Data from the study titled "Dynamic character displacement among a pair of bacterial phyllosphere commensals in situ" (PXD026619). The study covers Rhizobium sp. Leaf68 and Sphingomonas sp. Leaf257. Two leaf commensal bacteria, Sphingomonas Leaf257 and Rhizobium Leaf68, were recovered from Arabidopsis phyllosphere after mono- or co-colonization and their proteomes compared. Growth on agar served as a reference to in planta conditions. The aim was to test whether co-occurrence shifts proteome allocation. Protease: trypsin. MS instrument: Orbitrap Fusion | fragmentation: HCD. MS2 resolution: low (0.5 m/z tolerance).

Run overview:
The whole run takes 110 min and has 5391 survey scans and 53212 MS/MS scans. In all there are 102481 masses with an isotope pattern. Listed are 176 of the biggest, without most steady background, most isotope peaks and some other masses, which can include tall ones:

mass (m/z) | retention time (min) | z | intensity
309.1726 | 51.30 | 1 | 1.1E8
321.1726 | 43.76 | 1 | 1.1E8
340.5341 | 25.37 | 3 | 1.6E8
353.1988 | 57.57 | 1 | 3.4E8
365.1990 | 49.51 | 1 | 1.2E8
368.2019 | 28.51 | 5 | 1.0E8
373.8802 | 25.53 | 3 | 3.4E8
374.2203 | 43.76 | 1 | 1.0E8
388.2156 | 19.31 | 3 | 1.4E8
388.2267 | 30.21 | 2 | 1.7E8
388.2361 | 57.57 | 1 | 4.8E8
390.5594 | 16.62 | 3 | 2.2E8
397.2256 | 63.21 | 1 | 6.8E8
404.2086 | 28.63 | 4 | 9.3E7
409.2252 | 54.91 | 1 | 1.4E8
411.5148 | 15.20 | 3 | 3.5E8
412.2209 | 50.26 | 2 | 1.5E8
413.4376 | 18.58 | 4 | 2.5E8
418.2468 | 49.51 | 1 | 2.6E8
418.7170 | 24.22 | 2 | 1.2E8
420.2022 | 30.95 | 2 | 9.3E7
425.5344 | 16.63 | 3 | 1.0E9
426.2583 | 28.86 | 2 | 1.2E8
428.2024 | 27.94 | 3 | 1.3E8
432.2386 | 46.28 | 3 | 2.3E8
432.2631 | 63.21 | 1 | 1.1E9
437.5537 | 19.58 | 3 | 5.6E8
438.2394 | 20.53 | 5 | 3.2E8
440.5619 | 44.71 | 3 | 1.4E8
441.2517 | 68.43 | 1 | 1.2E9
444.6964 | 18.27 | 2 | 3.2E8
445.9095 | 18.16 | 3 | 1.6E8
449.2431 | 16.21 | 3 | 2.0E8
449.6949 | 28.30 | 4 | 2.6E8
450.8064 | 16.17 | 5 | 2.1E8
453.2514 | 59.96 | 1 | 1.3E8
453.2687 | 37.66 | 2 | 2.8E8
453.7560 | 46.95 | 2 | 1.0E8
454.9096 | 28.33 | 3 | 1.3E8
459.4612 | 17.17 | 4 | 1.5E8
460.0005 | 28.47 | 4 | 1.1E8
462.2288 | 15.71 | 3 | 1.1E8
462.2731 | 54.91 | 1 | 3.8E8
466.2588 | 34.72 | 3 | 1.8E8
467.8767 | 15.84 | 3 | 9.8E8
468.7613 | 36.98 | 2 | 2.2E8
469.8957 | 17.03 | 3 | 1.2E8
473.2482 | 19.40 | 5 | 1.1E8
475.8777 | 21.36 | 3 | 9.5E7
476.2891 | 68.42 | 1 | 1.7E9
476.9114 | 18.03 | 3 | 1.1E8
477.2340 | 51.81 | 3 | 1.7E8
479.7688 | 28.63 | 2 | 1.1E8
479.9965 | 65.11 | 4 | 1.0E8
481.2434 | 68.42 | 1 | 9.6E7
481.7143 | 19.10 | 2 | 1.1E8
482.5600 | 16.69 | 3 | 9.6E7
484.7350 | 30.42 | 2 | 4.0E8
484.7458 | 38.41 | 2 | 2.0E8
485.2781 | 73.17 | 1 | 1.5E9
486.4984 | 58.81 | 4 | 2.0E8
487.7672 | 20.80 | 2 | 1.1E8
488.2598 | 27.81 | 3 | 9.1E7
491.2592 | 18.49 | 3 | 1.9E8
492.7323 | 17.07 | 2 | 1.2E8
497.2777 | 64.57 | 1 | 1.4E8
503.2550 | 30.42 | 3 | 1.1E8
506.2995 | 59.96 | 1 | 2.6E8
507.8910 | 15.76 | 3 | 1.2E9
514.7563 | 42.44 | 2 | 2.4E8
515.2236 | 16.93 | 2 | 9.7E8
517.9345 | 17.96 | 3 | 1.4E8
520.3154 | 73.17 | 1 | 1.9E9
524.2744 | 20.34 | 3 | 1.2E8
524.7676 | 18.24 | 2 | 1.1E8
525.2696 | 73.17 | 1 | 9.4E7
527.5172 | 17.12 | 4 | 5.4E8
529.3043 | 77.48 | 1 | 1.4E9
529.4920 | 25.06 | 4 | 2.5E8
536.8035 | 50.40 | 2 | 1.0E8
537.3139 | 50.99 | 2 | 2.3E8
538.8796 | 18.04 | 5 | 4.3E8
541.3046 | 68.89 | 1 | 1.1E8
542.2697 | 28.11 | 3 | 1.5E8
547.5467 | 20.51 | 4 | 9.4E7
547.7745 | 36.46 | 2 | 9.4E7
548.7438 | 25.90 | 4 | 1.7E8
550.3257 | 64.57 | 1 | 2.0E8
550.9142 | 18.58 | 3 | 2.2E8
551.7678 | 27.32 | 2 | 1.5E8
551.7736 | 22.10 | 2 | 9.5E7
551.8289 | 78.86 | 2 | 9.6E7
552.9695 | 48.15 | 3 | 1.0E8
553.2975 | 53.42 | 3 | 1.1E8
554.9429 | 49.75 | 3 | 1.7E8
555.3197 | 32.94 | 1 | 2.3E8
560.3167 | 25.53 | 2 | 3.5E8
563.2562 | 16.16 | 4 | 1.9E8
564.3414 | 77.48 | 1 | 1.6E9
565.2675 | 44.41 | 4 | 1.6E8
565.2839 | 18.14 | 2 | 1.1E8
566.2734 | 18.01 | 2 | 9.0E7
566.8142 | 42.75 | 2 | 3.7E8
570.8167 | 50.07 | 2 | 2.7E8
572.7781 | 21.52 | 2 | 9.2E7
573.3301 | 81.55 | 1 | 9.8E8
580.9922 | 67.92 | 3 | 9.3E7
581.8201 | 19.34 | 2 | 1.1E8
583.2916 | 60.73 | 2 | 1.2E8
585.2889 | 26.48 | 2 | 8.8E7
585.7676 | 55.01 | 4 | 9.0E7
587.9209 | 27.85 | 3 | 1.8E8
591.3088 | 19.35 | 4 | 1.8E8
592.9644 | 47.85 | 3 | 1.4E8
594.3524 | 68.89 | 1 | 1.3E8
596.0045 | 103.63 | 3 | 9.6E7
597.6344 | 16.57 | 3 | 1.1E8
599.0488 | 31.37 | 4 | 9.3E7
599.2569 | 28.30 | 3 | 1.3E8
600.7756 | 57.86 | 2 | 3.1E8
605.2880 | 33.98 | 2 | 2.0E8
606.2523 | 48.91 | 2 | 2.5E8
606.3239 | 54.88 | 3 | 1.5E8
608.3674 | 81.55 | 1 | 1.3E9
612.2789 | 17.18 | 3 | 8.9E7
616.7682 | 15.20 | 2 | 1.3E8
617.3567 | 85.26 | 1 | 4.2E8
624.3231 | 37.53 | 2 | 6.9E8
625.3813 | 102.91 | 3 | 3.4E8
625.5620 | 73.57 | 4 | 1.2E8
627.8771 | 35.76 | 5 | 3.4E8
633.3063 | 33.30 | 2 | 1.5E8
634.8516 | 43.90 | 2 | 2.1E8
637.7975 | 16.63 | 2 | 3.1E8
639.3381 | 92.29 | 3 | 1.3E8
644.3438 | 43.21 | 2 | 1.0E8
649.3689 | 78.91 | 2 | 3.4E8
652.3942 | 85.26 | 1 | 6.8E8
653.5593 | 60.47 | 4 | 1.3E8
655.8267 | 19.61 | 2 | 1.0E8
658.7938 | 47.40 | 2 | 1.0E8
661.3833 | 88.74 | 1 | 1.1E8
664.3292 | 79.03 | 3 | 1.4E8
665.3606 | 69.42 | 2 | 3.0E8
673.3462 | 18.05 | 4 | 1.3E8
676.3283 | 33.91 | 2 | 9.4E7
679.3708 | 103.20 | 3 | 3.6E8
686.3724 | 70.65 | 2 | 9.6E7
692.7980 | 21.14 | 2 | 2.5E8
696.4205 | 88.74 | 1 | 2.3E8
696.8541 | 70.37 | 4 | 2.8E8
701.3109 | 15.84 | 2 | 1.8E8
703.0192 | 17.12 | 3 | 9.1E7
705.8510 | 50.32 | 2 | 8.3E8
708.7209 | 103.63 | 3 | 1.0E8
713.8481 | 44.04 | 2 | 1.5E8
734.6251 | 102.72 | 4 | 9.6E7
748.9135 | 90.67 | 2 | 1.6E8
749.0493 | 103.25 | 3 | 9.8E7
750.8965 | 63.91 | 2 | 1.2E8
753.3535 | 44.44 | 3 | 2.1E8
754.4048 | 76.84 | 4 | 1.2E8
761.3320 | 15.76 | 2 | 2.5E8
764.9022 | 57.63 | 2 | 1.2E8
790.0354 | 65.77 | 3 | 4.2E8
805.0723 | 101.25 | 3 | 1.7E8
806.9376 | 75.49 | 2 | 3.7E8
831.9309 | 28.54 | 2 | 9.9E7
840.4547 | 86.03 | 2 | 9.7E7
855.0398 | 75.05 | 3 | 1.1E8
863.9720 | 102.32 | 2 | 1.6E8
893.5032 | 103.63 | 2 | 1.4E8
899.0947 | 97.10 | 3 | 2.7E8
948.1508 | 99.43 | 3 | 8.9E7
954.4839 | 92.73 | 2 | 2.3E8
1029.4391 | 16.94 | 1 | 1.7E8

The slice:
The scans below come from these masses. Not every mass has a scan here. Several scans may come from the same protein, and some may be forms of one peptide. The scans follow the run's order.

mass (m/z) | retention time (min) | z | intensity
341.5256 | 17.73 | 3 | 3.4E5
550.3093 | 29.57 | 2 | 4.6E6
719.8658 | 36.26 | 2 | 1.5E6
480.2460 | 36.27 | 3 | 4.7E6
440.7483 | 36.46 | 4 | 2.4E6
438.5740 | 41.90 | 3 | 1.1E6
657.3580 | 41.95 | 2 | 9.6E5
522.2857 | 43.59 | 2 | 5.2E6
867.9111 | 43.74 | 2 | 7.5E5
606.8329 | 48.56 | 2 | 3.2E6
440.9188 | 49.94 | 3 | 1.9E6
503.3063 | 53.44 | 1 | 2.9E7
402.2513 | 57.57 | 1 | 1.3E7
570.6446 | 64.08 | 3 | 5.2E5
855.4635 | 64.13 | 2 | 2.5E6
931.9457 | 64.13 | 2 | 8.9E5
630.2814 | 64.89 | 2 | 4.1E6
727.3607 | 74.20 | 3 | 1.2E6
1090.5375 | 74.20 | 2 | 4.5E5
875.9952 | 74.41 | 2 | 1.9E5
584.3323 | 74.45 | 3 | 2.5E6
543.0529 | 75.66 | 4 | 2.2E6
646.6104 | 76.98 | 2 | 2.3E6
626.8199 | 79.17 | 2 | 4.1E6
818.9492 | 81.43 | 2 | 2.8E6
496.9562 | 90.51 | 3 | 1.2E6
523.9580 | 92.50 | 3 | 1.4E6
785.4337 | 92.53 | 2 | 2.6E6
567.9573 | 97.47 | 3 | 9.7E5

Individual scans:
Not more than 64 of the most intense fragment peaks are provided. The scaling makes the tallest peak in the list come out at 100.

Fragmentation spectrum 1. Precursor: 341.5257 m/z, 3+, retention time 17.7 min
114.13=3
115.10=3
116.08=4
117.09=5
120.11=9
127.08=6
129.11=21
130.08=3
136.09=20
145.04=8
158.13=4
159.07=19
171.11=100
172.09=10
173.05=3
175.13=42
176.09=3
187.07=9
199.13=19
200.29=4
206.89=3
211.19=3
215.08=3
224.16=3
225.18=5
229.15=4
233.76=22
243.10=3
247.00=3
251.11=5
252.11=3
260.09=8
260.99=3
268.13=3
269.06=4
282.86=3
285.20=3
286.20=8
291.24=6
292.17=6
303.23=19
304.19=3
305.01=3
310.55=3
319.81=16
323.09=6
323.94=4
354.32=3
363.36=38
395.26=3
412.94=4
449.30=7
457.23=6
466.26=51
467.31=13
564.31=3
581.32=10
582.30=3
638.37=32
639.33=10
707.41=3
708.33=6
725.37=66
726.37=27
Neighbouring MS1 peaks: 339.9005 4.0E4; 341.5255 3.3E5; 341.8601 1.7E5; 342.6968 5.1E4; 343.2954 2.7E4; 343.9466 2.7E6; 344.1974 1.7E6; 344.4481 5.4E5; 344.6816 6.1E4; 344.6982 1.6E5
Fragment assignments: 175.13 is y1 +R, 303.23 is y2 +K, 466.26 is y3 +Y, 233.76 is y3 2+, 581.32 is y4 +D, 291.24 is y4 2+, 638.37 is y5 +G, 319.81 is y5 2+, 725.37 is y6 +S, 363.36 is y6 2+, 199.13 is b2 +VV, 158.13 is y1-NH3, 285.20 is y2-H2O, 286.20 is y2-NH3, 449.30 is y3-NH3, 171.11 is a2, 136.09 is Y immonium, 467.31 is y3 M+1, 582.30 is y4 M+1, 639.33 is y5 M+1, 726.37 is y6 M+1
Potential peptides:
  VVVSGDYKR (prob. 0.99)
Source protein: Ligase-associated DNA damage response exonuclease (HKX05_12200, A0A7Y7UQD0, Sphingomonas sanguinis)

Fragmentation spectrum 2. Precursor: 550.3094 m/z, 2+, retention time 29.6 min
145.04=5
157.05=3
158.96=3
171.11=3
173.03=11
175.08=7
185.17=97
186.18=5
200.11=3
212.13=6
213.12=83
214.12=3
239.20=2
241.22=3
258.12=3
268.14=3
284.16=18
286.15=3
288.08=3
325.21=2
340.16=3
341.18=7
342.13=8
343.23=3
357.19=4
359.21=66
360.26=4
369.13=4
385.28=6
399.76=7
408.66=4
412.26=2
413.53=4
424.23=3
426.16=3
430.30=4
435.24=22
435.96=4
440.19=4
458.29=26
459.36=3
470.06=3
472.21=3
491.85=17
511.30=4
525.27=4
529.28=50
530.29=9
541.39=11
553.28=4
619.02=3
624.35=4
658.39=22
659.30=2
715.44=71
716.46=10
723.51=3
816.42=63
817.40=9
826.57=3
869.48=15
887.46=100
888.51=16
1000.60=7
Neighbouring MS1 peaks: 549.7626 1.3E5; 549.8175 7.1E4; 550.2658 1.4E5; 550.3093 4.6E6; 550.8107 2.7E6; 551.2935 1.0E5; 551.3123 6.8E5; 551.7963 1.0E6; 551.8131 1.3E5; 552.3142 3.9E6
Fragment assignments: 175.08 is y1 +R, 359.21 is y3 +PS, 458.29 is y4 +V, 529.28 is y5 +A, 658.39 is y6 +E, 715.44 is y7 +G, 816.42 is y8 +T, 887.46 is y9 +A, 1000.60 is y10 +L, 213.12 is b2 +VL, 284.16 is b3 +A, 385.28 is b4 +T, 157.05 is y1-H2O, 341.18 is y3-H2O, 342.13 is y3-NH3, 440.19 is y4-H2O, 511.30 is y5-H2O, 869.48 is y9-H2O, 435.24 is y9-H2O 2+, 491.85 is y10-H2O 2+, 424.23 is b5-H2O, 553.28 is b6-H2O, 624.35 is b7-H2O, 185.17 is a2, 357.19 is a4, 541.39 is parent-H2O 2+, 360.26 is y3 M+1, 459.36 is y4 M+1, 530.29 is y5 M+1, 659.30 is y6 M+1, 716.46 is y7 M+1, 817.40 is y8 M+1, 888.51 is y9 M+1
Potential peptides:
  VLATGEAVPSR (prob. 0.50)
  VIATGEAVPSR (prob. 0.50)
Source protein: LysR substrate-binding domain-containing protein (N4G62_15795, A0ABU5LU98, Sphingomonas sanguinis)

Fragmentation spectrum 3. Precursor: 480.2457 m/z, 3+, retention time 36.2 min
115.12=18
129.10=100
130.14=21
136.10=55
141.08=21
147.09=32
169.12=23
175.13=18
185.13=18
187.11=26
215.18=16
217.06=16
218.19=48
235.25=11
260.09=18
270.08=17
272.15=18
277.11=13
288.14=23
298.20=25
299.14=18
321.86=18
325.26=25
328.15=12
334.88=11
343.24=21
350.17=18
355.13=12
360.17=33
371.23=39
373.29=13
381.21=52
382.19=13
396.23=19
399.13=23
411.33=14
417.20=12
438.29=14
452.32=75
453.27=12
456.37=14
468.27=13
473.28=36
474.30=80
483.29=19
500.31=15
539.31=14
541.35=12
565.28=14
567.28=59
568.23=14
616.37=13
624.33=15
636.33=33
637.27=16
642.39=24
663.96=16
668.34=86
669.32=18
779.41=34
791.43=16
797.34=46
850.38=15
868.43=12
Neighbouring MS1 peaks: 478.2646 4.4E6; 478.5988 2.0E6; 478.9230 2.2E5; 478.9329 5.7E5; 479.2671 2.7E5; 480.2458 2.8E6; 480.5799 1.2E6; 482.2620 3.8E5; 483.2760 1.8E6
Fragment assignments: 147.09 is y1 +K, 218.19 is y2 +A, 381.21 is y3 +Y, 452.32 is y4 +A, 567.28 is y5 +D, 668.34 is y6 +T, 334.88 is y6 2+, 797.34 is y7 +E, 399.13 is y7 2+, 868.43 is y8 +A, 483.29 is y9 2+ +P, 260.09 is b2 +MK, 373.29 is b3 +L, 187.11 is b3 2+, 474.30 is b4 +T, 642.39 is b6 +PA, 321.86 is b6 2+, 129.10 is y1-H2O, 624.33 is b6-H2O, 136.10 is Y immonium, 382.19 is y3 M+1, 453.27 is y4 M+1, 568.23 is y5 M+1, 669.32 is y6 M+1
Potential peptides:
  MKLTPAETDAYAK (prob. 0.99)
Source protein: DUF1476 domain-containing protein (N4G62_13040, A0ABU5LSN3, Sphingomonas sanguinis)

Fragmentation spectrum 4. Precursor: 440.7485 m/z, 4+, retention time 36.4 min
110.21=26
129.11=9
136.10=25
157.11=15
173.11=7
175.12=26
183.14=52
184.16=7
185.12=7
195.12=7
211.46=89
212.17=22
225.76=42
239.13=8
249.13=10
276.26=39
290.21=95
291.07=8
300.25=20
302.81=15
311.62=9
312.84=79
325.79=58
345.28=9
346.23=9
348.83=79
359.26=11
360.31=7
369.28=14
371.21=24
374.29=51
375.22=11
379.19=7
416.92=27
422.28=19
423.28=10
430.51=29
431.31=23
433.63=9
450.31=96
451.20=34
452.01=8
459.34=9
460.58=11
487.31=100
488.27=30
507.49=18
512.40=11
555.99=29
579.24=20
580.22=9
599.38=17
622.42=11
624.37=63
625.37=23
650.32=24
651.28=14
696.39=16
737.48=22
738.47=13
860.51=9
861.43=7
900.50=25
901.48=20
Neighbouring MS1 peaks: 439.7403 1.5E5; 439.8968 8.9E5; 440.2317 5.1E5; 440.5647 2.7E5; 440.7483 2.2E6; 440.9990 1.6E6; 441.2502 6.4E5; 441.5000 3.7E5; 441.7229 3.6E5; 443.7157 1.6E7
Fragment assignments: 175.12 is y1 +R, 359.26 is y3 +LA, 487.31 is y5 +GA, 624.37 is y6 +H, 312.84 is y6 2+, 737.48 is y7 +L, 369.28 is y7 2+, 900.50 is y8 +Y, 507.49 is y9 2+ +I, 555.99 is y10 2+ +P, 371.21 is y10 3+, 450.31 is b4, 225.76 is b4 2+, 579.24 is b5 +E, 290.21 is b5 2+, 650.32 is b6 +A, 325.79 is b6 2+, 374.29 is b7 2+ +P, 860.51 is b8 +I, 512.40 is b9 2+ +Y, 239.13 is b2-NH3, 157.11 is y1-H2O or b3 2+, 110.21 is H immonium, 136.10 is Y immonium, 451.20 is b4 M+1, 488.27 is y5 M+1, 580.22 is b5 M+1, 625.37 is y6 M+1, 738.47 is y7 M+1
Potential peptides:
  VRGHEAPIYLHGALAR (prob. 0.99)
Source protein: Ligase-associated DNA damage response exonuclease (HKX05_12200, A0A7Y7UQD0, Sphingomonas sanguinis)

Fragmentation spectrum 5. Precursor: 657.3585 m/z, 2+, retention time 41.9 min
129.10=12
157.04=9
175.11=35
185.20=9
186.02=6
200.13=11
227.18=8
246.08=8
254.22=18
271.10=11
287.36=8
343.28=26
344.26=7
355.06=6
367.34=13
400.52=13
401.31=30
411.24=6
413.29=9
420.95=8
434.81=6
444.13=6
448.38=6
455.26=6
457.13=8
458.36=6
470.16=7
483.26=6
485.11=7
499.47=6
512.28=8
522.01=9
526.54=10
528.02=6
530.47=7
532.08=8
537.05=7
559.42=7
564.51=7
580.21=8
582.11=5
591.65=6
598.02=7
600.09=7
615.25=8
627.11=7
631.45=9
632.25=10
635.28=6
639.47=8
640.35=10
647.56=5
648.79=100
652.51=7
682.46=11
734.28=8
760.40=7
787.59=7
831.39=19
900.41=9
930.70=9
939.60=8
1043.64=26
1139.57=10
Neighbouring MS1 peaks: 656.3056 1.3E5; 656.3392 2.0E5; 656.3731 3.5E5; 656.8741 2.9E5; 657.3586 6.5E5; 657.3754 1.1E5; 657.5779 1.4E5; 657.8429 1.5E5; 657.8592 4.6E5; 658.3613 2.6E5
Fragment assignments: 175.11 is y1 +R, 632.25 is y5, 760.40 is y6 +Q, 831.39 is y7 +A, 1043.64 is y9 +LV, 271.10 is b2 +NR, 483.26 is b4 +LV, 682.46 is b6 +AQ, 939.60 is b8 +WA, 1139.57 is b10 +AE, 157.04 is y1-H2O, 615.25 is y5-NH3, 254.22 is b2-NH3, 367.34 is b3-NH3, 455.26 is a4, 648.79 is parent-H2O 2+
Potential peptides:
  NRLVAQWAAER (prob. 0.99)
Source protein: DUF1476 domain-containing protein (N4G62_13040, A0ABU5LSN3, Sphingomonas sanguinis)

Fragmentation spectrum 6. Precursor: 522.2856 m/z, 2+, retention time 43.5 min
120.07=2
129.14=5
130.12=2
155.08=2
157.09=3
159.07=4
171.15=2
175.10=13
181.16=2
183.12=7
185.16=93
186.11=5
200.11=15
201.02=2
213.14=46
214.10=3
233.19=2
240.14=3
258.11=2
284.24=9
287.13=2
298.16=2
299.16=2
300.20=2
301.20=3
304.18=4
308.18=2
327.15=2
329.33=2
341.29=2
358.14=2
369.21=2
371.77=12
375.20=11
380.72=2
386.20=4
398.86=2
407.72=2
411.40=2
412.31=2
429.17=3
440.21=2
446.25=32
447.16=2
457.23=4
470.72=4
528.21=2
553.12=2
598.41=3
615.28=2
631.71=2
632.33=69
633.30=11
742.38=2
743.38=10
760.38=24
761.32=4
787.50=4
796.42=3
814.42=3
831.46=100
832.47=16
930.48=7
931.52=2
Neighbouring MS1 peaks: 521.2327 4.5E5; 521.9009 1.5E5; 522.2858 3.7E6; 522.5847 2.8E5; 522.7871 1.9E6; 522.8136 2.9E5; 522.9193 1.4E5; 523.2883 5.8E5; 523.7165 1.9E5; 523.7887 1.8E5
Relative to scan 5, the neutral mass is about 270.15 Da lighter. The peaks in common include scan 5's y1, y5, y6 and y7. Moved by the same mass: scan 5's b4 to 213.14 (b2 here), b6 to 412.31 (b4 here).
Fragment assignments: 175.10 is y1 +R, 304.18 is y2 +E, 375.20 is y3 +A, 446.25 is y4 +A, 632.33 is y5 +W, 760.38 is y6 +Q, 831.46 is y7 +A, 930.48 is y8 +V, 213.14 is b2 +LV, 284.24 is b3 +A, 412.31 is b4 +Q, 598.41 is b5 +W, 157.09 is y1-H2O, 287.13 is y2-NH3, 358.14 is y3-NH3, 429.17 is y4-NH3, 615.28 is y5-NH3, 742.38 is y6-H2O, 743.38 is y6-NH3, 371.77 is y6-H2O 2+, 814.42 is y7-NH3, 185.16 is a2, 159.07 is W immonium, 447.16 is y4 M+1, 633.30 is y5 M+1, 761.32 is y6 M+1, 832.47 is y7 M+1, 931.52 is y8 M+1
Potential peptides:
  LVAQWAAER (prob. 0.99)
Source protein: DUF1476 domain-containing protein (N4G62_13040, A0ABU5LSN3, Sphingomonas sanguinis)

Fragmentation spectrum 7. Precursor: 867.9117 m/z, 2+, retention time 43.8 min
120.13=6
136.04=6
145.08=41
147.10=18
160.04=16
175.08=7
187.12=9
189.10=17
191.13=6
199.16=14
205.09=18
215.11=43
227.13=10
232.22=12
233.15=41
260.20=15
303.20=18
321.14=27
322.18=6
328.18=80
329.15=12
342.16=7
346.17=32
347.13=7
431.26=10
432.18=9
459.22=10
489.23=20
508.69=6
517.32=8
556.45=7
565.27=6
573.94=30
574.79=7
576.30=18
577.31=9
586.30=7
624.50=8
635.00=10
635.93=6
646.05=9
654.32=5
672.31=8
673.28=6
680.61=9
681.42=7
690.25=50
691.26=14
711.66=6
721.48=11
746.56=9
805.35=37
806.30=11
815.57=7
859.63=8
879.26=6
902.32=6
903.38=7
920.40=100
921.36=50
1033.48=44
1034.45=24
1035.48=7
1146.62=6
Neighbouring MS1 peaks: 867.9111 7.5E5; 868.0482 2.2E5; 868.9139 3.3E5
Fragment assignments: 147.10 is y1 +K, 576.30 is y5, 805.35 is y7 +KT, 920.40 is y8 +D, 1033.48 is y9 +I, 517.32 is y9 2+, 303.20 is b2 +[Acetyl]-M[Oxidation]I, 432.18 is b3 +E, 815.57 is b6 +RNI, 746.56 is b12 2+, 227.13 is y2-NH3, 342.16 is y3-NH3, 902.32 is y8-H2O, 903.38 is y8-NH3, 565.27 is y10-H2O 2+, 577.31 is y5 M+1, 806.30 is y7 M+1, 921.36 is y8 M+1, 1034.45 is y9 M+1
Potential peptides:
  [Acetyl]-M[Oxidation]IERNIDKTC[Carbamidomethyl]GDPK (prob. 0.65)
Source protein: HNH nuclease domain-containing protein (GGE66_006374, A0A7W9ZZK5, Rhizobium leguminosarum), if the peptide is right

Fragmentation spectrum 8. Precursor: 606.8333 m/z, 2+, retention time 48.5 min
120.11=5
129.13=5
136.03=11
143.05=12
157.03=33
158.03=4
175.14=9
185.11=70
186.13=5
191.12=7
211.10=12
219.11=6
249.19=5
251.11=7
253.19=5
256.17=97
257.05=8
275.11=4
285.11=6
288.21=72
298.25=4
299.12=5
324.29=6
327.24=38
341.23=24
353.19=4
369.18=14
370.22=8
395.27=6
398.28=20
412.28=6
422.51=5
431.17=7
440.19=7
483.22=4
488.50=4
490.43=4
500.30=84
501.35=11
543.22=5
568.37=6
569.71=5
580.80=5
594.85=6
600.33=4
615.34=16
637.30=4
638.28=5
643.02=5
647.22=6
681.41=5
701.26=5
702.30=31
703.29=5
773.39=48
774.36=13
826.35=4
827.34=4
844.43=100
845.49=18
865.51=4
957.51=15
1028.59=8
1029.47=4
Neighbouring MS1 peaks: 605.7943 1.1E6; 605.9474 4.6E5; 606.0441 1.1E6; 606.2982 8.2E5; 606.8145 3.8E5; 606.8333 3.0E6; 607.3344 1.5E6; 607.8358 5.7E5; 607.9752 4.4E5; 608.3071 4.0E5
Fragment assignments: 175.14 is y1 +R, 288.21 is y2 +L, 500.30 is y4 +PD, 615.34 is y5 +D, 702.30 is y6 +S, 773.39 is y7 +A, 844.43 is y8 +A, 957.51 is y9 +I, 1028.59 is y10 +A, 185.11 is b2 +LA, 256.17 is b3 +A, 369.18 is b4 +I, 440.19 is b5 +A, 483.22 is y4-NH3, 826.35 is y8-H2O, 341.23 is a4, 412.28 is a5, 157.03 is a2 or y1-H2O, 501.35 is y4 M+1, 703.29 is y6 M+1, 774.36 is y7 M+1, 845.49 is y8 M+1, 1029.47 is y10 M+1
Potential peptides:
  LAAIAASDPDLR (prob. 0.99)
Source protein: LysR substrate-binding domain-containing protein (N4G62_15795, A0ABU5LU98, Sphingomonas sanguinis)

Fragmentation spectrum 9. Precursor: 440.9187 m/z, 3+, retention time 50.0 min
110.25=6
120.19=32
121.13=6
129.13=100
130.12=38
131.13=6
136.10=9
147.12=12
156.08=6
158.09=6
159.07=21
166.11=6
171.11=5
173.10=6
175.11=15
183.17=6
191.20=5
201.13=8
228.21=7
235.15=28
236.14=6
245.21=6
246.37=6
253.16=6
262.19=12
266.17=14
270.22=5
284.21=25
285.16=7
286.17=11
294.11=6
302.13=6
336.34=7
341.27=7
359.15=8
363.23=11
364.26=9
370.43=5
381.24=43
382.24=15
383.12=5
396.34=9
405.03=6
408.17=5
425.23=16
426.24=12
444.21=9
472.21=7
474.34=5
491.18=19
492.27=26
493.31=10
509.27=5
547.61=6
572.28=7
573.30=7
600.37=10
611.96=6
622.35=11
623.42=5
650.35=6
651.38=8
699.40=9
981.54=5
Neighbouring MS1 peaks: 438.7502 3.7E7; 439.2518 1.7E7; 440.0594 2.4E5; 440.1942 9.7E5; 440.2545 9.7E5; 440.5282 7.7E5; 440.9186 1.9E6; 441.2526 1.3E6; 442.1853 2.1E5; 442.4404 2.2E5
Fragment assignments: 147.12 is y1 +K, 284.21 is y2 +H, 381.24 is y3 +P, 509.27 is y4 +Q, 622.35 is y5 +I, 228.21 is b2 +VK, 341.27 is b3 +L, 171.11 is b3 2+, 699.40 is b6 +GDW, 129.13 is y1-H2O, 266.17 is y2-H2O, 363.23 is y3-H2O, 492.27 is y4-NH3, 491.18 is y8 2+ or y4-H2O, 159.07 is W immonium, 382.24 is y3 M+1, 493.31 is y4-NH3 M+1, 623.42 is y5 M+1
Potential peptides:
  VKLGDWIQPHK (prob. 0.98)
Source protein: Ligase-associated DNA damage response exonuclease (HKX05_12200, A0A7Y7UQD0, Sphingomonas sanguinis)

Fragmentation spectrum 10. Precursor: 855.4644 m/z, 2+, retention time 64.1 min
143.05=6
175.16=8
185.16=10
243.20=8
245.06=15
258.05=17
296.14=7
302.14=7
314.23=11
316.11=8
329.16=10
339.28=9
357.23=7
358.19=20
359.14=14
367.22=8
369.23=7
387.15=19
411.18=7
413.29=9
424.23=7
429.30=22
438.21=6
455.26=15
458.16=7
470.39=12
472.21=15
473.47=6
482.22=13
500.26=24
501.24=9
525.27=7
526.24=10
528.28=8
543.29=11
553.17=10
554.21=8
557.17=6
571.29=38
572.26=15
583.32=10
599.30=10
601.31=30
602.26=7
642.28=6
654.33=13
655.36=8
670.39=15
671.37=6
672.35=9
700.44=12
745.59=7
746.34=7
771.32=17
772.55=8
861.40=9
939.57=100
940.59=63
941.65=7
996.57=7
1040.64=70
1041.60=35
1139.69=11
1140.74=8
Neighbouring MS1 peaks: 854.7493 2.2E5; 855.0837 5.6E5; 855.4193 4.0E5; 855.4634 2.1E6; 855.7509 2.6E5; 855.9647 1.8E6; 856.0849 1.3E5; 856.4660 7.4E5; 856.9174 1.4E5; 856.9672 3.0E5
Fragment assignments: 175.16 is y1 +R, 601.31 is y5, 700.44 is y6 +V, 939.57 is y9 +PAA, 470.39 is y9 2+, 1040.64 is y10 +T, 1139.69 is y11 +V, 143.05 is b2 +AA, 258.05 is b3 +D, 387.15 is b4 +E, 500.26 is b5 +L, 571.29 is b6 +A, 670.39 is b7 +V, 771.32 is b8 +T, 526.24 is y4-H2O, 583.32 is y5-H2O, 369.23 is b4-H2O, 482.22 is b5-H2O, 472.21 is a5, 543.29 is a6, 642.28 is a7, 501.24 is b5 M+1, 572.26 is b6 M+1, 602.26 is y5 M+1, 671.37 is b7 M+1, 940.59 is y9 M+1, 1041.60 is y10 M+1, 1140.74 is y11 M+1
Potential peptides:
  AADELAVTPAAVGQQIR (prob. 0.99)
Source protein: LysR substrate-binding domain-containing protein (N4G62_15795, A0ABU5LU98, Sphingomonas sanguinis)

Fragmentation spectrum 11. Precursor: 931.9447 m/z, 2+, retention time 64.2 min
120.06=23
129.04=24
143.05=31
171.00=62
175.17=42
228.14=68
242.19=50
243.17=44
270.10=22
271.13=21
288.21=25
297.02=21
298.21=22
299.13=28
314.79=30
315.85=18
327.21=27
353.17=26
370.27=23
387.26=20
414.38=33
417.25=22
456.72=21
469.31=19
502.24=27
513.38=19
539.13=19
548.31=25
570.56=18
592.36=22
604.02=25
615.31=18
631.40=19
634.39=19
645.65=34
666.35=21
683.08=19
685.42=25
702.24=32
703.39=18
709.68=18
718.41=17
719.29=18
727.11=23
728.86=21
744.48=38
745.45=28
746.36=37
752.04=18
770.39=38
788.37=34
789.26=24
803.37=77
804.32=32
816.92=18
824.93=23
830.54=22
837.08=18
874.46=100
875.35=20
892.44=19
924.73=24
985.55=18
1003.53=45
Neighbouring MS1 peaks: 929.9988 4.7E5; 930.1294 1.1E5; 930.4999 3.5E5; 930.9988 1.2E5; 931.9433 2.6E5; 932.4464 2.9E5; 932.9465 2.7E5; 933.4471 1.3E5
Fragment assignments: 175.17 is y1 +R, 288.21 is y2 +I, 387.26 is y3 +V, 502.24 is y4 +D, 631.40 is y5 +E, 746.36 is y6 +D, 803.37 is y7 +G, 874.46 is y8 +A, 1003.53 is y9 +E, 171.00 is b2 +AV, 270.10 is b3 +V, 469.31 is b5 +QA, 143.05 is a2, 242.19 is a3, 370.27 is a4 or y3-NH3, 120.06 is F immonium, 804.32 is y7 M+1, 875.35 is y8 M+1
Potential peptides:
  AVVQADFEEAGDEDVIR (prob. 0.99)
Source protein: DUF1476 domain-containing protein (N4G62_13040, A0ABU5LSN3, Sphingomonas sanguinis)

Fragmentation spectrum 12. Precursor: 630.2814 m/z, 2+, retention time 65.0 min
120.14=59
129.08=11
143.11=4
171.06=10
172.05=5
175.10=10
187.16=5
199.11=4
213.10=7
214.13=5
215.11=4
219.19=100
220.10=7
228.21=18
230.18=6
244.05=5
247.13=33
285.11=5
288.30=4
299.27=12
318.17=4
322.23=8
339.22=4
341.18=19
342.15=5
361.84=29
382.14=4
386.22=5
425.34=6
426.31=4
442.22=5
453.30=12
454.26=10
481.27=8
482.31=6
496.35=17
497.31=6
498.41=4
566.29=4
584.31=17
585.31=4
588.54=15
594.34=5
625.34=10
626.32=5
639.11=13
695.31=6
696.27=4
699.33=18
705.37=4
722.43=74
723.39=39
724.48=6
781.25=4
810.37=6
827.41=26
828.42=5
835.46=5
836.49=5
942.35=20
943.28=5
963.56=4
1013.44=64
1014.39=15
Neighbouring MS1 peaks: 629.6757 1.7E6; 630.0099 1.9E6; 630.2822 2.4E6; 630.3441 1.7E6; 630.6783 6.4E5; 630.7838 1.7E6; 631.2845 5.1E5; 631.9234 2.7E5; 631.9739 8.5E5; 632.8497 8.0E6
Fragment assignments: 175.10 is y1 +R, 322.23 is y2 +F, 453.30 is y3 +M, 584.31 is y4 +M, 699.33 is y5 +D, 827.41 is y6 +Q, 942.35 is y7 +D, 1013.44 is y8 +A, 247.13 is b2 +FV, 318.17 is b3 +A, 566.29 is y4-H2O, 341.18 is y5-H2O 2+, 810.37 is y6-NH3, 219.19 is a2, 585.31 is y4 M+1, 828.42 is y6 M+1, 943.28 is y7 M+1, 1014.39 is y8 M+1
Potential peptides:
  FVADQDMMFR (prob. 0.99)
Source protein: a variant or close relative of DUF1476 domain-containing protein (N4G62_13040, A0ABU5LSN3, Sphingomonas sanguinis)

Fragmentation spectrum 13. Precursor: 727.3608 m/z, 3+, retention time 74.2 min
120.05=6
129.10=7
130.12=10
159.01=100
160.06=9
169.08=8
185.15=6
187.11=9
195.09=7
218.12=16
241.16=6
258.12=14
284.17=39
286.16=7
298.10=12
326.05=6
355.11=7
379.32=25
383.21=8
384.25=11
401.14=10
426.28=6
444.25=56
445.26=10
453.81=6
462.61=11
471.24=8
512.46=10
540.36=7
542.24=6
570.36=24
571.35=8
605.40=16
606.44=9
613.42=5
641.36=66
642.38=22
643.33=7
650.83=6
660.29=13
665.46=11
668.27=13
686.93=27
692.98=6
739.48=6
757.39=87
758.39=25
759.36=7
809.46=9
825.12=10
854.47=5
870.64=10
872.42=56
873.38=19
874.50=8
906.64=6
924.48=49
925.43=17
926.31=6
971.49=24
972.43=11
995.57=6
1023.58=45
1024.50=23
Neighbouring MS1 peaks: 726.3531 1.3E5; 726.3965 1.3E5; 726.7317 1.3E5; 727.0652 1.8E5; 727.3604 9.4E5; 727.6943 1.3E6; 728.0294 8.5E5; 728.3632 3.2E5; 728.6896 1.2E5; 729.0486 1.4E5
Fragment assignments: 218.12 is y2 +AK, 444.25 is y4 +PE, 660.29 is y6 +SE, 757.39 is y7 +P, 379.32 is y7 2+, 872.42 is y8 +D, 971.49 is y9 +V, 195.09 is b2 +HG, 471.24 is b4 +IY, 570.36 is b5 +V, 641.36 is b6 +A, 809.46 is b8 +PA, 924.48 is b9 +D, 1023.58 is b10 +V, 512.46 is b10 2+, 605.40 is b11 2+ +W, 129.10 is y1-H2O, 130.12 is y1-NH3, 426.28 is y4-H2O, 854.47 is y8-H2O, 613.42 is a6, 159.01 is W immonium, 445.26 is y4 M+1, 571.35 is b5 M+1, 642.38 is b6 M+1, 758.39 is y7 M+1, 873.38 is y8 M+1, 925.43 is b9 M+1, 972.43 is y9 M+1, 1024.50 is b10 M+1
Potential peptides:
  HGIYVAPADVWVDPSEPEAK (prob. 0.99)
Source protein: Ligase-associated DNA damage response exonuclease (HKX05_12200, A0A7Y7UQD0, Sphingomonas sanguinis)

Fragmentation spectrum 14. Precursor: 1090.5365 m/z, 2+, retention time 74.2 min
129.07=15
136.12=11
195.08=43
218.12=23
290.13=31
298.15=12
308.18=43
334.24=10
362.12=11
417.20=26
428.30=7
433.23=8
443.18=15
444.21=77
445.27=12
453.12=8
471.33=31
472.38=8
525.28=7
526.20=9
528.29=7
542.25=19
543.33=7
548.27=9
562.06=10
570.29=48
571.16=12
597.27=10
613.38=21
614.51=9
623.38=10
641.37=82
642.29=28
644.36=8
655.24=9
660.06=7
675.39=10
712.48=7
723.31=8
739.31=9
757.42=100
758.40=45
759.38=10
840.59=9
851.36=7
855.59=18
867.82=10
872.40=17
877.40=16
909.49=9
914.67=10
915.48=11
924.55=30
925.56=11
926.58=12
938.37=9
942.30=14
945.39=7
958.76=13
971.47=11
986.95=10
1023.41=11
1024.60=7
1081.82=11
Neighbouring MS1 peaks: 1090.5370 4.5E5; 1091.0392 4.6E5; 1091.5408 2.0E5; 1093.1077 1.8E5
Same neutral mass as scan 13, in a different charge state and at about the same time. Shared peaks include scan 13's b6, b9, b10, y2, y4, y7, y8 and y9.
Fragment assignments: 218.12 is y2 +AK, 444.21 is y4 +PE, 757.42 is y7 +PSE, 872.40 is y8 +D, 971.47 is y9 +V, 855.59 is y16 2+, 195.08 is b2 +HG, 308.18 is b3 +I, 471.33 is b4 +Y, 570.29 is b5 +V, 641.37 is b6 +A, 924.55 is b9 +PAD, 1023.41 is b10 +V, 712.48 is b13 2+ +WVD, 129.07 is y1-H2O, 290.13 is b3-H2O, 453.12 is b4-H2O, 623.38 is b6-H2O, 443.18 is a4, 542.25 is a5, 613.38 is a6, 1081.82 is parent-H2O 2+, 136.12 is Y immonium, 445.27 is y4 M+1, 472.38 is b4 M+1, 571.16 is b5 M+1, 758.40 is y7 M+1, 925.56 is b9 M+1, 1024.60 is b10 M+1
Potential peptides:
  HGIYVAPADVWVDPSEPEAK (prob. 0.99)
Source protein: Ligase-associated DNA damage response exonuclease (HKX05_12200, A0A7Y7UQD0, Sphingomonas sanguinis)

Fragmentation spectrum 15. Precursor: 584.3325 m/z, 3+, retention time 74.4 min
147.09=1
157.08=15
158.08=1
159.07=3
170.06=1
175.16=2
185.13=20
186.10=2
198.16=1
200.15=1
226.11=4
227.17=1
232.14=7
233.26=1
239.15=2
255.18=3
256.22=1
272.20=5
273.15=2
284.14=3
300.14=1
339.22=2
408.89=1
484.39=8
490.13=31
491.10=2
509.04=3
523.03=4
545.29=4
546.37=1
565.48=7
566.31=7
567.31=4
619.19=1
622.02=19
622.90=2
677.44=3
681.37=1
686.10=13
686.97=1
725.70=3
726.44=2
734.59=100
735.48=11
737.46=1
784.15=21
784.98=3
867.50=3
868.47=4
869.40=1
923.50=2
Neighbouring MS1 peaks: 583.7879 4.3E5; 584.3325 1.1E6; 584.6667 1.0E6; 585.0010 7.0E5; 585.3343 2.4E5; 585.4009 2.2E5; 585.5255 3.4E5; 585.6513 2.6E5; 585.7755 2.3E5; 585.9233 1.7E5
Fragment assignments: 232.14 is y2 +GR, 545.29 is y5 +LAE, 509.04 is y9 2+, 565.48 is y10 2+ +L, 622.02 is y11 2+ +L, 686.10 is y12 2+ +Q, 734.59 is y13 2+ +P, 490.13 is y13 3+, 784.15 is y14 2+ +V, 185.13 is b2 +AI, 284.14 is b3 +V, 157.08 is a2 or y1-H2O, 546.37 is y5 M+1
Potential peptides:
  AIVPQLLAERDLAEGR (prob. 0.99)
Source protein: LysR substrate-binding domain-containing protein (N4G62_15795, A0ABU5LU98, Sphingomonas sanguinis)

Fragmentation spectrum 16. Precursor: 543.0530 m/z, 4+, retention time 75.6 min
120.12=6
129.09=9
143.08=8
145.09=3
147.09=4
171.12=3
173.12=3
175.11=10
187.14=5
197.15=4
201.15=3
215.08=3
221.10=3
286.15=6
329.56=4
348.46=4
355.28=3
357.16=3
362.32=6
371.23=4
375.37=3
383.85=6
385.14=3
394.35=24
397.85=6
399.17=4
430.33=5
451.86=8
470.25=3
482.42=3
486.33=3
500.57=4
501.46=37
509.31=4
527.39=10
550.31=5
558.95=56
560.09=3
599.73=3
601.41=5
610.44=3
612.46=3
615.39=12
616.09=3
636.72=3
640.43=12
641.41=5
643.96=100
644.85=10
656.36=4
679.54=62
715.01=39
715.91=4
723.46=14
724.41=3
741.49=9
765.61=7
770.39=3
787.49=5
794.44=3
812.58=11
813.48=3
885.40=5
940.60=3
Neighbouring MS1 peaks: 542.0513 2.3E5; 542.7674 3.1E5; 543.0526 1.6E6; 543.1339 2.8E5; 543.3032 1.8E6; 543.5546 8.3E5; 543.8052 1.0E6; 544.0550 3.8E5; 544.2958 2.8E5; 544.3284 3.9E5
Fragment assignments: 175.11 is y1 +R, 430.33 is y3 +VR, 787.49 is y6 +EVE, 451.86 is y7 2+ +D, 501.46 is y8 2+ +V, 558.95 is y9 2+ +D, 615.39 is y10 2+ +I, 643.96 is y11 2+ +G, 679.54 is y12 2+ +A, 715.01 is y13 2+ +A, 765.61 is y14 2+ +T, 355.28 is b3 +KLL, 640.43 is b6 +GDL, 741.49 is b7 +T, 812.58 is b8 +A, 940.60 is b10 +AG, 509.31 is b5-H2O, 723.46 is b7-H2O, 394.35 is b4-H2O or y6 2+, 527.39 is b5 or b11 2+, 724.41 is b7-H2O M+1, 813.48 is b8 M+1
Potential peptides:
  KLLGDLTAAGIDVDEVEVRR (prob. 0.99)
Source protein: DUF1476 domain-containing protein (N4G62_13040, A0ABU5LSN3, Sphingomonas sanguinis)

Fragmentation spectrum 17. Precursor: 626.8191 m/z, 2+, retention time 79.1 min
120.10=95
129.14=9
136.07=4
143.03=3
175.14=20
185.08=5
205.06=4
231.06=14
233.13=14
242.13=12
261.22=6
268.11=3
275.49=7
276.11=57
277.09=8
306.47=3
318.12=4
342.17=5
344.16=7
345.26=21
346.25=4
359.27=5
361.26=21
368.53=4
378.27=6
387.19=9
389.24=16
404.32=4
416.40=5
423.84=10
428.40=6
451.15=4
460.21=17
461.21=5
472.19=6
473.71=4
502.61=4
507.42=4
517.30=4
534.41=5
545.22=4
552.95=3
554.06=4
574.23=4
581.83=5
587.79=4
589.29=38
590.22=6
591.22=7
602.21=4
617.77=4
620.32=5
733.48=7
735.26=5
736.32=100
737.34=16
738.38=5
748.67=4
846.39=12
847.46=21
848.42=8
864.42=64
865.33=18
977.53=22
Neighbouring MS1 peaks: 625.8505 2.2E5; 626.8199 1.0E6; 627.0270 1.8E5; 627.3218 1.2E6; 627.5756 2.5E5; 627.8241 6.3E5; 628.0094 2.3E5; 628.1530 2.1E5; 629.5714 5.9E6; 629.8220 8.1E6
Fragment assignments: 175.14 is y1 +R, 345.26 is y3 +AV, 460.21 is y4 +D, 589.29 is y5 +E, 736.32 is y6 +F, 864.42 is y7 +Q, 977.53 is y8 +L, 129.14 is b2 +AG, 276.11 is b3 +F, 389.24 is b4 +L, 517.30 is b5 +Q, 846.39 is y7-H2O, 847.46 is y7-NH3, 423.84 is y7-H2O 2+, 361.26 is a4, 120.10 is F immonium, 461.21 is y4 M+1, 590.22 is y5 M+1, 737.34 is y6 M+1, 848.42 is y7-NH3 M+1, 865.33 is y7 M+1
Potential peptides:
  AGFLQFEDAVR (prob. 0.99)
Source protein: LysR substrate-binding domain-containing protein (N4G62_15795, A0ABU5LU98, Sphingomonas sanguinis)

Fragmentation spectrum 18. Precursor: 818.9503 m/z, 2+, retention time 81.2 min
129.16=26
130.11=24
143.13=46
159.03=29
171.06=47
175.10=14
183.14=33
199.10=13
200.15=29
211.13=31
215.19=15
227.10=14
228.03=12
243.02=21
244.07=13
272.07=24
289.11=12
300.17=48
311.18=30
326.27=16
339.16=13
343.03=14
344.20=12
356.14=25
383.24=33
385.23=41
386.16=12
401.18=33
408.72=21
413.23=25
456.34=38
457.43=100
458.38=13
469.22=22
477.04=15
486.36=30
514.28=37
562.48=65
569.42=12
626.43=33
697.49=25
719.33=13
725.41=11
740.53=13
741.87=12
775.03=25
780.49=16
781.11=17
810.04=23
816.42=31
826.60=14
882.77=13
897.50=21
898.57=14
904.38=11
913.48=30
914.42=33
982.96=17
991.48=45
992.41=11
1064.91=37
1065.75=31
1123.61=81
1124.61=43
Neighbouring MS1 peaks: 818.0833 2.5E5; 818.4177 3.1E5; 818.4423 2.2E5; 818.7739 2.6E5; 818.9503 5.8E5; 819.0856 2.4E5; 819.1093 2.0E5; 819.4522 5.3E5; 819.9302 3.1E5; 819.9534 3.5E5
Fragment assignments: 175.10 is y1 +R, 385.23 is y3 +PL, 456.34 is y4 +A, 569.42 is y5 +L, 626.43 is y6 +G, 697.49 is y7 +A, 826.60 is y8 +E, 897.50 is y9 +A, 1123.61 is y11 +PE, 562.48 is y11 2+, 171.06 is b2 +GL, 300.17 is b3 +E, 413.23 is b4 +L, 514.28 is b5 +T, 143.13 is a2, 272.07 is a3, 810.04 is parent-H2O 2+, 386.16 is y3 M+1, 898.57 is y9 M+1, 1124.61 is y11 M+1
Potential peptides:
  GLELTPEAEAGLAPLR (prob. 0.99)
Source protein: LysR substrate-binding domain-containing protein (N4G62_15795, A0ABU5LU98, Sphingomonas sanguinis)

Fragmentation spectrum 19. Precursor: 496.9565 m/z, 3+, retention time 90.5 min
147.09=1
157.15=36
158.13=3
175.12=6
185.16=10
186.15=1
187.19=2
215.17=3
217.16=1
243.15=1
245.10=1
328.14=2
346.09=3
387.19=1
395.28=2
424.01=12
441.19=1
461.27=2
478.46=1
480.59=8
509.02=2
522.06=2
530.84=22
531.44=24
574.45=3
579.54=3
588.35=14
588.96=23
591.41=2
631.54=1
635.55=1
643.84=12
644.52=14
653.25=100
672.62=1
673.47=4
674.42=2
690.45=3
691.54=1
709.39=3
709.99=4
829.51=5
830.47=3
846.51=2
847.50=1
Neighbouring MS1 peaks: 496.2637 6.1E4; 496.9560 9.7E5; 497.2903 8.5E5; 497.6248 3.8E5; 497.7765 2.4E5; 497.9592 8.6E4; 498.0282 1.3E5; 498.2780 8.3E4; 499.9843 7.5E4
Fragment assignments: 175.12 is y1 +R, 690.45 is y5, 395.28 is y6 2+ +V, 846.51 is y7 +G, 424.01 is y7 2+, 480.59 is y8 2+ +L, 530.84 is y9 2+ +T, 588.35 is y10 2+ +D, 653.25 is y11 2+ +E, 709.39 is y12 2+ +L, 185.16 is b2 +AL, 574.45 is y4-NH3, 673.47 is y5-NH3, 829.51 is y7-NH3, 643.84 is y11-H2O 2+, 157.15 is a2 or y1-H2O, 674.42 is y5-NH3 M+1, 691.54 is y5 M+1, 830.47 is y7-NH3 M+1, 847.50 is y7 M+1
Potential peptides:
  ALEDTLGVVLFRR (prob. 0.99)
Source protein: LysR substrate-binding domain-containing protein (N4G62_15795, A0ABU5LU98, Sphingomonas sanguinis)

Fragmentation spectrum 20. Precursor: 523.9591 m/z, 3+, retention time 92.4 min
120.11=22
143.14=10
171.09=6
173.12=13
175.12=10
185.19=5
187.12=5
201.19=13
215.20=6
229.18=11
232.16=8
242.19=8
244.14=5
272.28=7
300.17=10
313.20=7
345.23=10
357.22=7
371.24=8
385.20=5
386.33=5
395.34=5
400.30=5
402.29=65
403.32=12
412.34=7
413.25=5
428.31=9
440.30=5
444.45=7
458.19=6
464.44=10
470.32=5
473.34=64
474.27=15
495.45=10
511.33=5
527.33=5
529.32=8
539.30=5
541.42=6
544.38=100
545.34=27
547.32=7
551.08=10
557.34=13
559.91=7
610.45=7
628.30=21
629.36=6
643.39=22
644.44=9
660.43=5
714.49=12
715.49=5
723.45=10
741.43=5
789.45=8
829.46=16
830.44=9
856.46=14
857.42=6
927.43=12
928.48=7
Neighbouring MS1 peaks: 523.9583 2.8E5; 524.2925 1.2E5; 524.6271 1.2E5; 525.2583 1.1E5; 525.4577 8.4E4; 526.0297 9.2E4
Fragment assignments: 175.12 is y1 +R, 232.16 is y2 +G, 345.23 is y3 +L, 402.29 is y4 +G, 473.34 is y5 +A, 544.38 is y6 +A, 643.39 is y7 +V, 714.49 is y8 +A, 829.46 is y9 +D, 201.19 is b2 +VT, 557.34 is b6, 628.30 is b7 +A, 741.43 is b8 +I, 371.24 is b8 2+, 856.46 is b9 +D, 927.43 is b10 +A, 464.44 is b10 2+, 215.20 is y2-NH3, 385.20 is y4-NH3, 527.33 is y6-NH3, 539.30 is b6-H2O, 723.45 is b8-H2O, 529.32 is a6, 173.12 is a2 or y3 2+, 403.32 is y4 M+1, 474.27 is y5 M+1, 545.34 is y6 M+1, 629.36 is b7 M+1, 644.44 is y7 M+1, 715.49 is y8 M+1, 830.44 is y9 M+1, 857.42 is b9 M+1, 928.48 is b10 M+1
Potential peptides:
  VTDAGLAIDAVAAGLGR (prob. 0.99)
Source protein: LysR substrate-binding domain-containing protein (N4G62_15795, A0ABU5LU98, Sphingomonas sanguinis)

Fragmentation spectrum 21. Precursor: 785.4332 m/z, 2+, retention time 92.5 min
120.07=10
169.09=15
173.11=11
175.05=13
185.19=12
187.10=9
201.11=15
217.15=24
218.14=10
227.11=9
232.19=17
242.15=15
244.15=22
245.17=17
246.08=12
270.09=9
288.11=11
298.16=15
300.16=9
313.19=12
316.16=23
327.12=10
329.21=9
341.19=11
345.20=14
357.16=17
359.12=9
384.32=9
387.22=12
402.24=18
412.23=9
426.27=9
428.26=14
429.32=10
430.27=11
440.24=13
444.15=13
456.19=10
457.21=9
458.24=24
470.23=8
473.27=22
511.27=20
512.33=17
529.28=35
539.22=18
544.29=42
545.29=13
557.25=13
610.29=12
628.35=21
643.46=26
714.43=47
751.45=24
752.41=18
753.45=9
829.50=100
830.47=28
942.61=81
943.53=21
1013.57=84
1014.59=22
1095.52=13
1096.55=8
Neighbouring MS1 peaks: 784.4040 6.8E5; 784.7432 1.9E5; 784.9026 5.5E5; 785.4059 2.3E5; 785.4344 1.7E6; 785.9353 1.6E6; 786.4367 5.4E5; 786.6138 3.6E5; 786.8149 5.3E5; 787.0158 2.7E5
The same neutral mass as scan 20, in a different charge state and at about the same time. Shared peaks include scan 20's y2, y3, y4, y5, y6, y7, y8 and y9.
Fragment assignments: 175.05 is y1 +R, 232.19 is y2 +G, 345.20 is y3 +L, 402.24 is y4 +G, 473.27 is y5 +A, 544.29 is y6 +A, 643.46 is y7 +V, 714.43 is y8 +A, 829.50 is y9 +D, 942.61 is y10 +I, 1013.57 is y11 +A, 201.11 is b2 +VT, 316.16 is b3 +D, 387.22 is b4 +A, 444.15 is b5 +G, 557.25 is b6 +L, 628.35 is b7 +A, 384.32 is y4-H2O, 298.16 is b3-H2O, 426.27 is b5-H2O, 539.22 is b6-H2O, 610.29 is b7-H2O, 173.11 is a2, 288.11 is a3, 359.12 is a4, 529.28 is a6, 545.29 is y6 M+1, 830.47 is y9 M+1, 943.53 is y10 M+1, 1014.59 is y11 M+1
Potential peptides:
  VTDAGLAIDAVAAGLGR (prob. 0.99)
Source protein: LysR substrate-binding domain-containing protein (N4G62_15795, A0ABU5LU98, Sphingomonas sanguinis)

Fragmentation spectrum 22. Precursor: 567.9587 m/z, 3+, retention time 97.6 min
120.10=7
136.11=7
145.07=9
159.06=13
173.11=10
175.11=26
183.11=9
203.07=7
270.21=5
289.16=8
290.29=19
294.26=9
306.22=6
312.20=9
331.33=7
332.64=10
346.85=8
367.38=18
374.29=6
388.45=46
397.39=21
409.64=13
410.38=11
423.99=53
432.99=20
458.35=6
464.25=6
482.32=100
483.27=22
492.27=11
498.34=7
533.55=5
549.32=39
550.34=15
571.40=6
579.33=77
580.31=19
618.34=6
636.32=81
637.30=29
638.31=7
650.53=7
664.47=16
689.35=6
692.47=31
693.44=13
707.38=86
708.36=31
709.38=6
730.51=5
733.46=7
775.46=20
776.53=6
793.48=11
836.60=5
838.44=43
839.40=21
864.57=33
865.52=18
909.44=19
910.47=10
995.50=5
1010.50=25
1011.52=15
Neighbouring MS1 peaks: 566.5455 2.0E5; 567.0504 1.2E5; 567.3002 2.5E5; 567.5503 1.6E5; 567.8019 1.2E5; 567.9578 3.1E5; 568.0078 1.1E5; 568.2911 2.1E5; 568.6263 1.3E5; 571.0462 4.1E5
Fragment assignments: 175.11 is y1 +R, 306.22 is y2 +M, 492.27 is y3 +W, 549.32 is y4 +G, 636.32 is y5 +S, 707.38 is y6 +A, 838.44 is y7 +M, 909.44 is y8 +A, 1010.50 is y9 +T, 270.21 is b2 +RL, 367.38 is b3 +P, 482.32 is b4 +D, 579.33 is b5 +P, 290.29 is b5 2+, 692.47 is b6 +I, 346.85 is b6 2+, 793.48 is b7 +T, 397.39 is b7 2+, 864.57 is b8 +A, 432.99 is b8 2+, 995.50 is b9 +M, 498.34 is b9 2+, 289.16 is y2-NH3, 618.34 is y5-H2O, 689.35 is y6-H2O, 464.25 is b4-H2O, 775.46 is b7-H2O, 388.45 is b7-H2O 2+, 423.99 is b8-H2O 2+, 664.47 is a6, 159.06 is W immonium, 483.27 is b4 M+1, 550.34 is y4 M+1, 580.31 is b5 M+1, 637.30 is y5 M+1, 693.44 is b6 M+1, 708.36 is y6 M+1, 776.53 is b7-H2O M+1, 839.40 is y7 M+1, 865.52 is b8 M+1, 910.47 is y8 M+1, 1011.52 is y9 M+1
Potential peptides:
  RLPDPITAMASGWMR (prob. 0.99)
Source protein: Ligase-associated DNA damage response exonuclease (HKX05_12200, A0A7Y7UQD0, Sphingomonas sanguinis)

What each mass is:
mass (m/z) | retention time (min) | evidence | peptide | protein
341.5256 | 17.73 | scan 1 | VVVSGDYKR | Ligase-associated DNA damage response exonuclease (A0A7Y7UQD0)
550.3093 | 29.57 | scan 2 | VLATGEAVPSR (I or L uncertain) | LysR substrate-binding domain-containing protein (A0ABU5LU98)
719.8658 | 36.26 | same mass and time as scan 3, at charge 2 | MKLTPAETDAYAK | DUF1476 domain-containing protein (A0ABU5LSN3)
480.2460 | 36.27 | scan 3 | MKLTPAETDAYAK | DUF1476 domain-containing protein (A0ABU5LSN3)
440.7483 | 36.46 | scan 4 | VRGHEAPIYLHGALAR | Ligase-associated DNA damage response exonuclease (A0A7Y7UQD0)
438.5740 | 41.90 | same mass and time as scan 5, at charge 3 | NRLVAQWAAER | DUF1476 domain-containing protein (A0ABU5LSN3)
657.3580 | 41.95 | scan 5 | NRLVAQWAAER | DUF1476 domain-containing protein (A0ABU5LSN3)
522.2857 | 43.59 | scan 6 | LVAQWAAER | DUF1476 domain-containing protein (A0ABU5LSN3)
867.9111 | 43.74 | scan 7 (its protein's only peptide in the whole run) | [Acetyl]-M[Oxidation]IERNIDKTC[Carbamidomethyl]GDPK (uncertain) | HNH nuclease domain-containing protein (A0A7W9ZZK5), if the peptide is right (rests on one peptide)
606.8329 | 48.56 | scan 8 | LAAIAASDPDLR | LysR substrate-binding domain-containing protein (A0ABU5LU98)
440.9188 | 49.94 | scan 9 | VKLGDWIQPHK | Ligase-associated DNA damage response exonuclease (A0A7Y7UQD0)
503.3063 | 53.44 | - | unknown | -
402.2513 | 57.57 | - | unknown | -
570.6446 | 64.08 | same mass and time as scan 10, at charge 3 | AADELAVTPAAVGQQIR | LysR substrate-binding domain-containing protein (A0ABU5LU98)
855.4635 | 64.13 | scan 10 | AADELAVTPAAVGQQIR | LysR substrate-binding domain-containing protein (A0ABU5LU98)
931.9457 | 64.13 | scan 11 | AVVQADFEEAGDEDVIR | DUF1476 domain-containing protein (A0ABU5LSN3)
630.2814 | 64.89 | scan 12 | FVADQDMMFR | a variant or close relative of DUF1476 domain-containing protein (A0ABU5LSN3)
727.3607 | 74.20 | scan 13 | HGIYVAPADVWVDPSEPEAK | Ligase-associated DNA damage response exonuclease (A0A7Y7UQD0)
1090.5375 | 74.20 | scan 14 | HGIYVAPADVWVDPSEPEAK | Ligase-associated DNA damage response exonuclease (A0A7Y7UQD0)
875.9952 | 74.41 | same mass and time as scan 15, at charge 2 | AIVPQLLAERDLAEGR | LysR substrate-binding domain-containing protein (A0ABU5LU98)
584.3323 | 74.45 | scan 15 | AIVPQLLAERDLAEGR | LysR substrate-binding domain-containing protein (A0ABU5LU98)
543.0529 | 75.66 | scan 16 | KLLGDLTAAGIDVDEVEVRR | DUF1476 domain-containing protein (A0ABU5LSN3)
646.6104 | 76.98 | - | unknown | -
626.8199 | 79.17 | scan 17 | AGFLQFEDAVR | LysR substrate-binding domain-containing protein (A0ABU5LU98)
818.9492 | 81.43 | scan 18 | GLELTPEAEAGLAPLR | LysR substrate-binding domain-containing protein (A0ABU5LU98)
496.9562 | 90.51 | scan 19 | ALEDTLGVVLFRR | LysR substrate-binding domain-containing protein (A0ABU5LU98)
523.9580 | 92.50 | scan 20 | VTDAGLAIDAVAAGLGR | LysR substrate-binding domain-containing protein (A0ABU5LU98)
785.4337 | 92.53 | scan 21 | VTDAGLAIDAVAAGLGR | LysR substrate-binding domain-containing protein (A0ABU5LU98)
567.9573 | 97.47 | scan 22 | RLPDPITAMASGWMR | Ligase-associated DNA damage response exonuclease (A0A7Y7UQD0)

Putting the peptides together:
- Scans 1, 4, 9, 13, 14 and 22: 5 peptides of Ligase-associated DNA damage response exonuclease (HKX05_12200, A0A7Y7UQD0, Sphingomonas sanguinis). These scans cover residues 2-32, 108-116, 187-202 and 247-261 of its 332 residues.
- Scans 2, 8, 10, 15, 17, 18, 19, 20 and 21: 8 peptides of LysR substrate-binding domain-containing protein (N4G62_15795, A0ABU5LU98, Sphingomonas sanguinis). These scans cover residues 26-55, 59-85, 113-124 and 190-233 of its 259 residues.
- Scans 3, 5, 6, 11, 12 and 16: 6 peptides of DUF1476 domain-containing protein (N4G62_13040, A0ABU5LSN3, Sphingomonas sanguinis) or of its close relatives.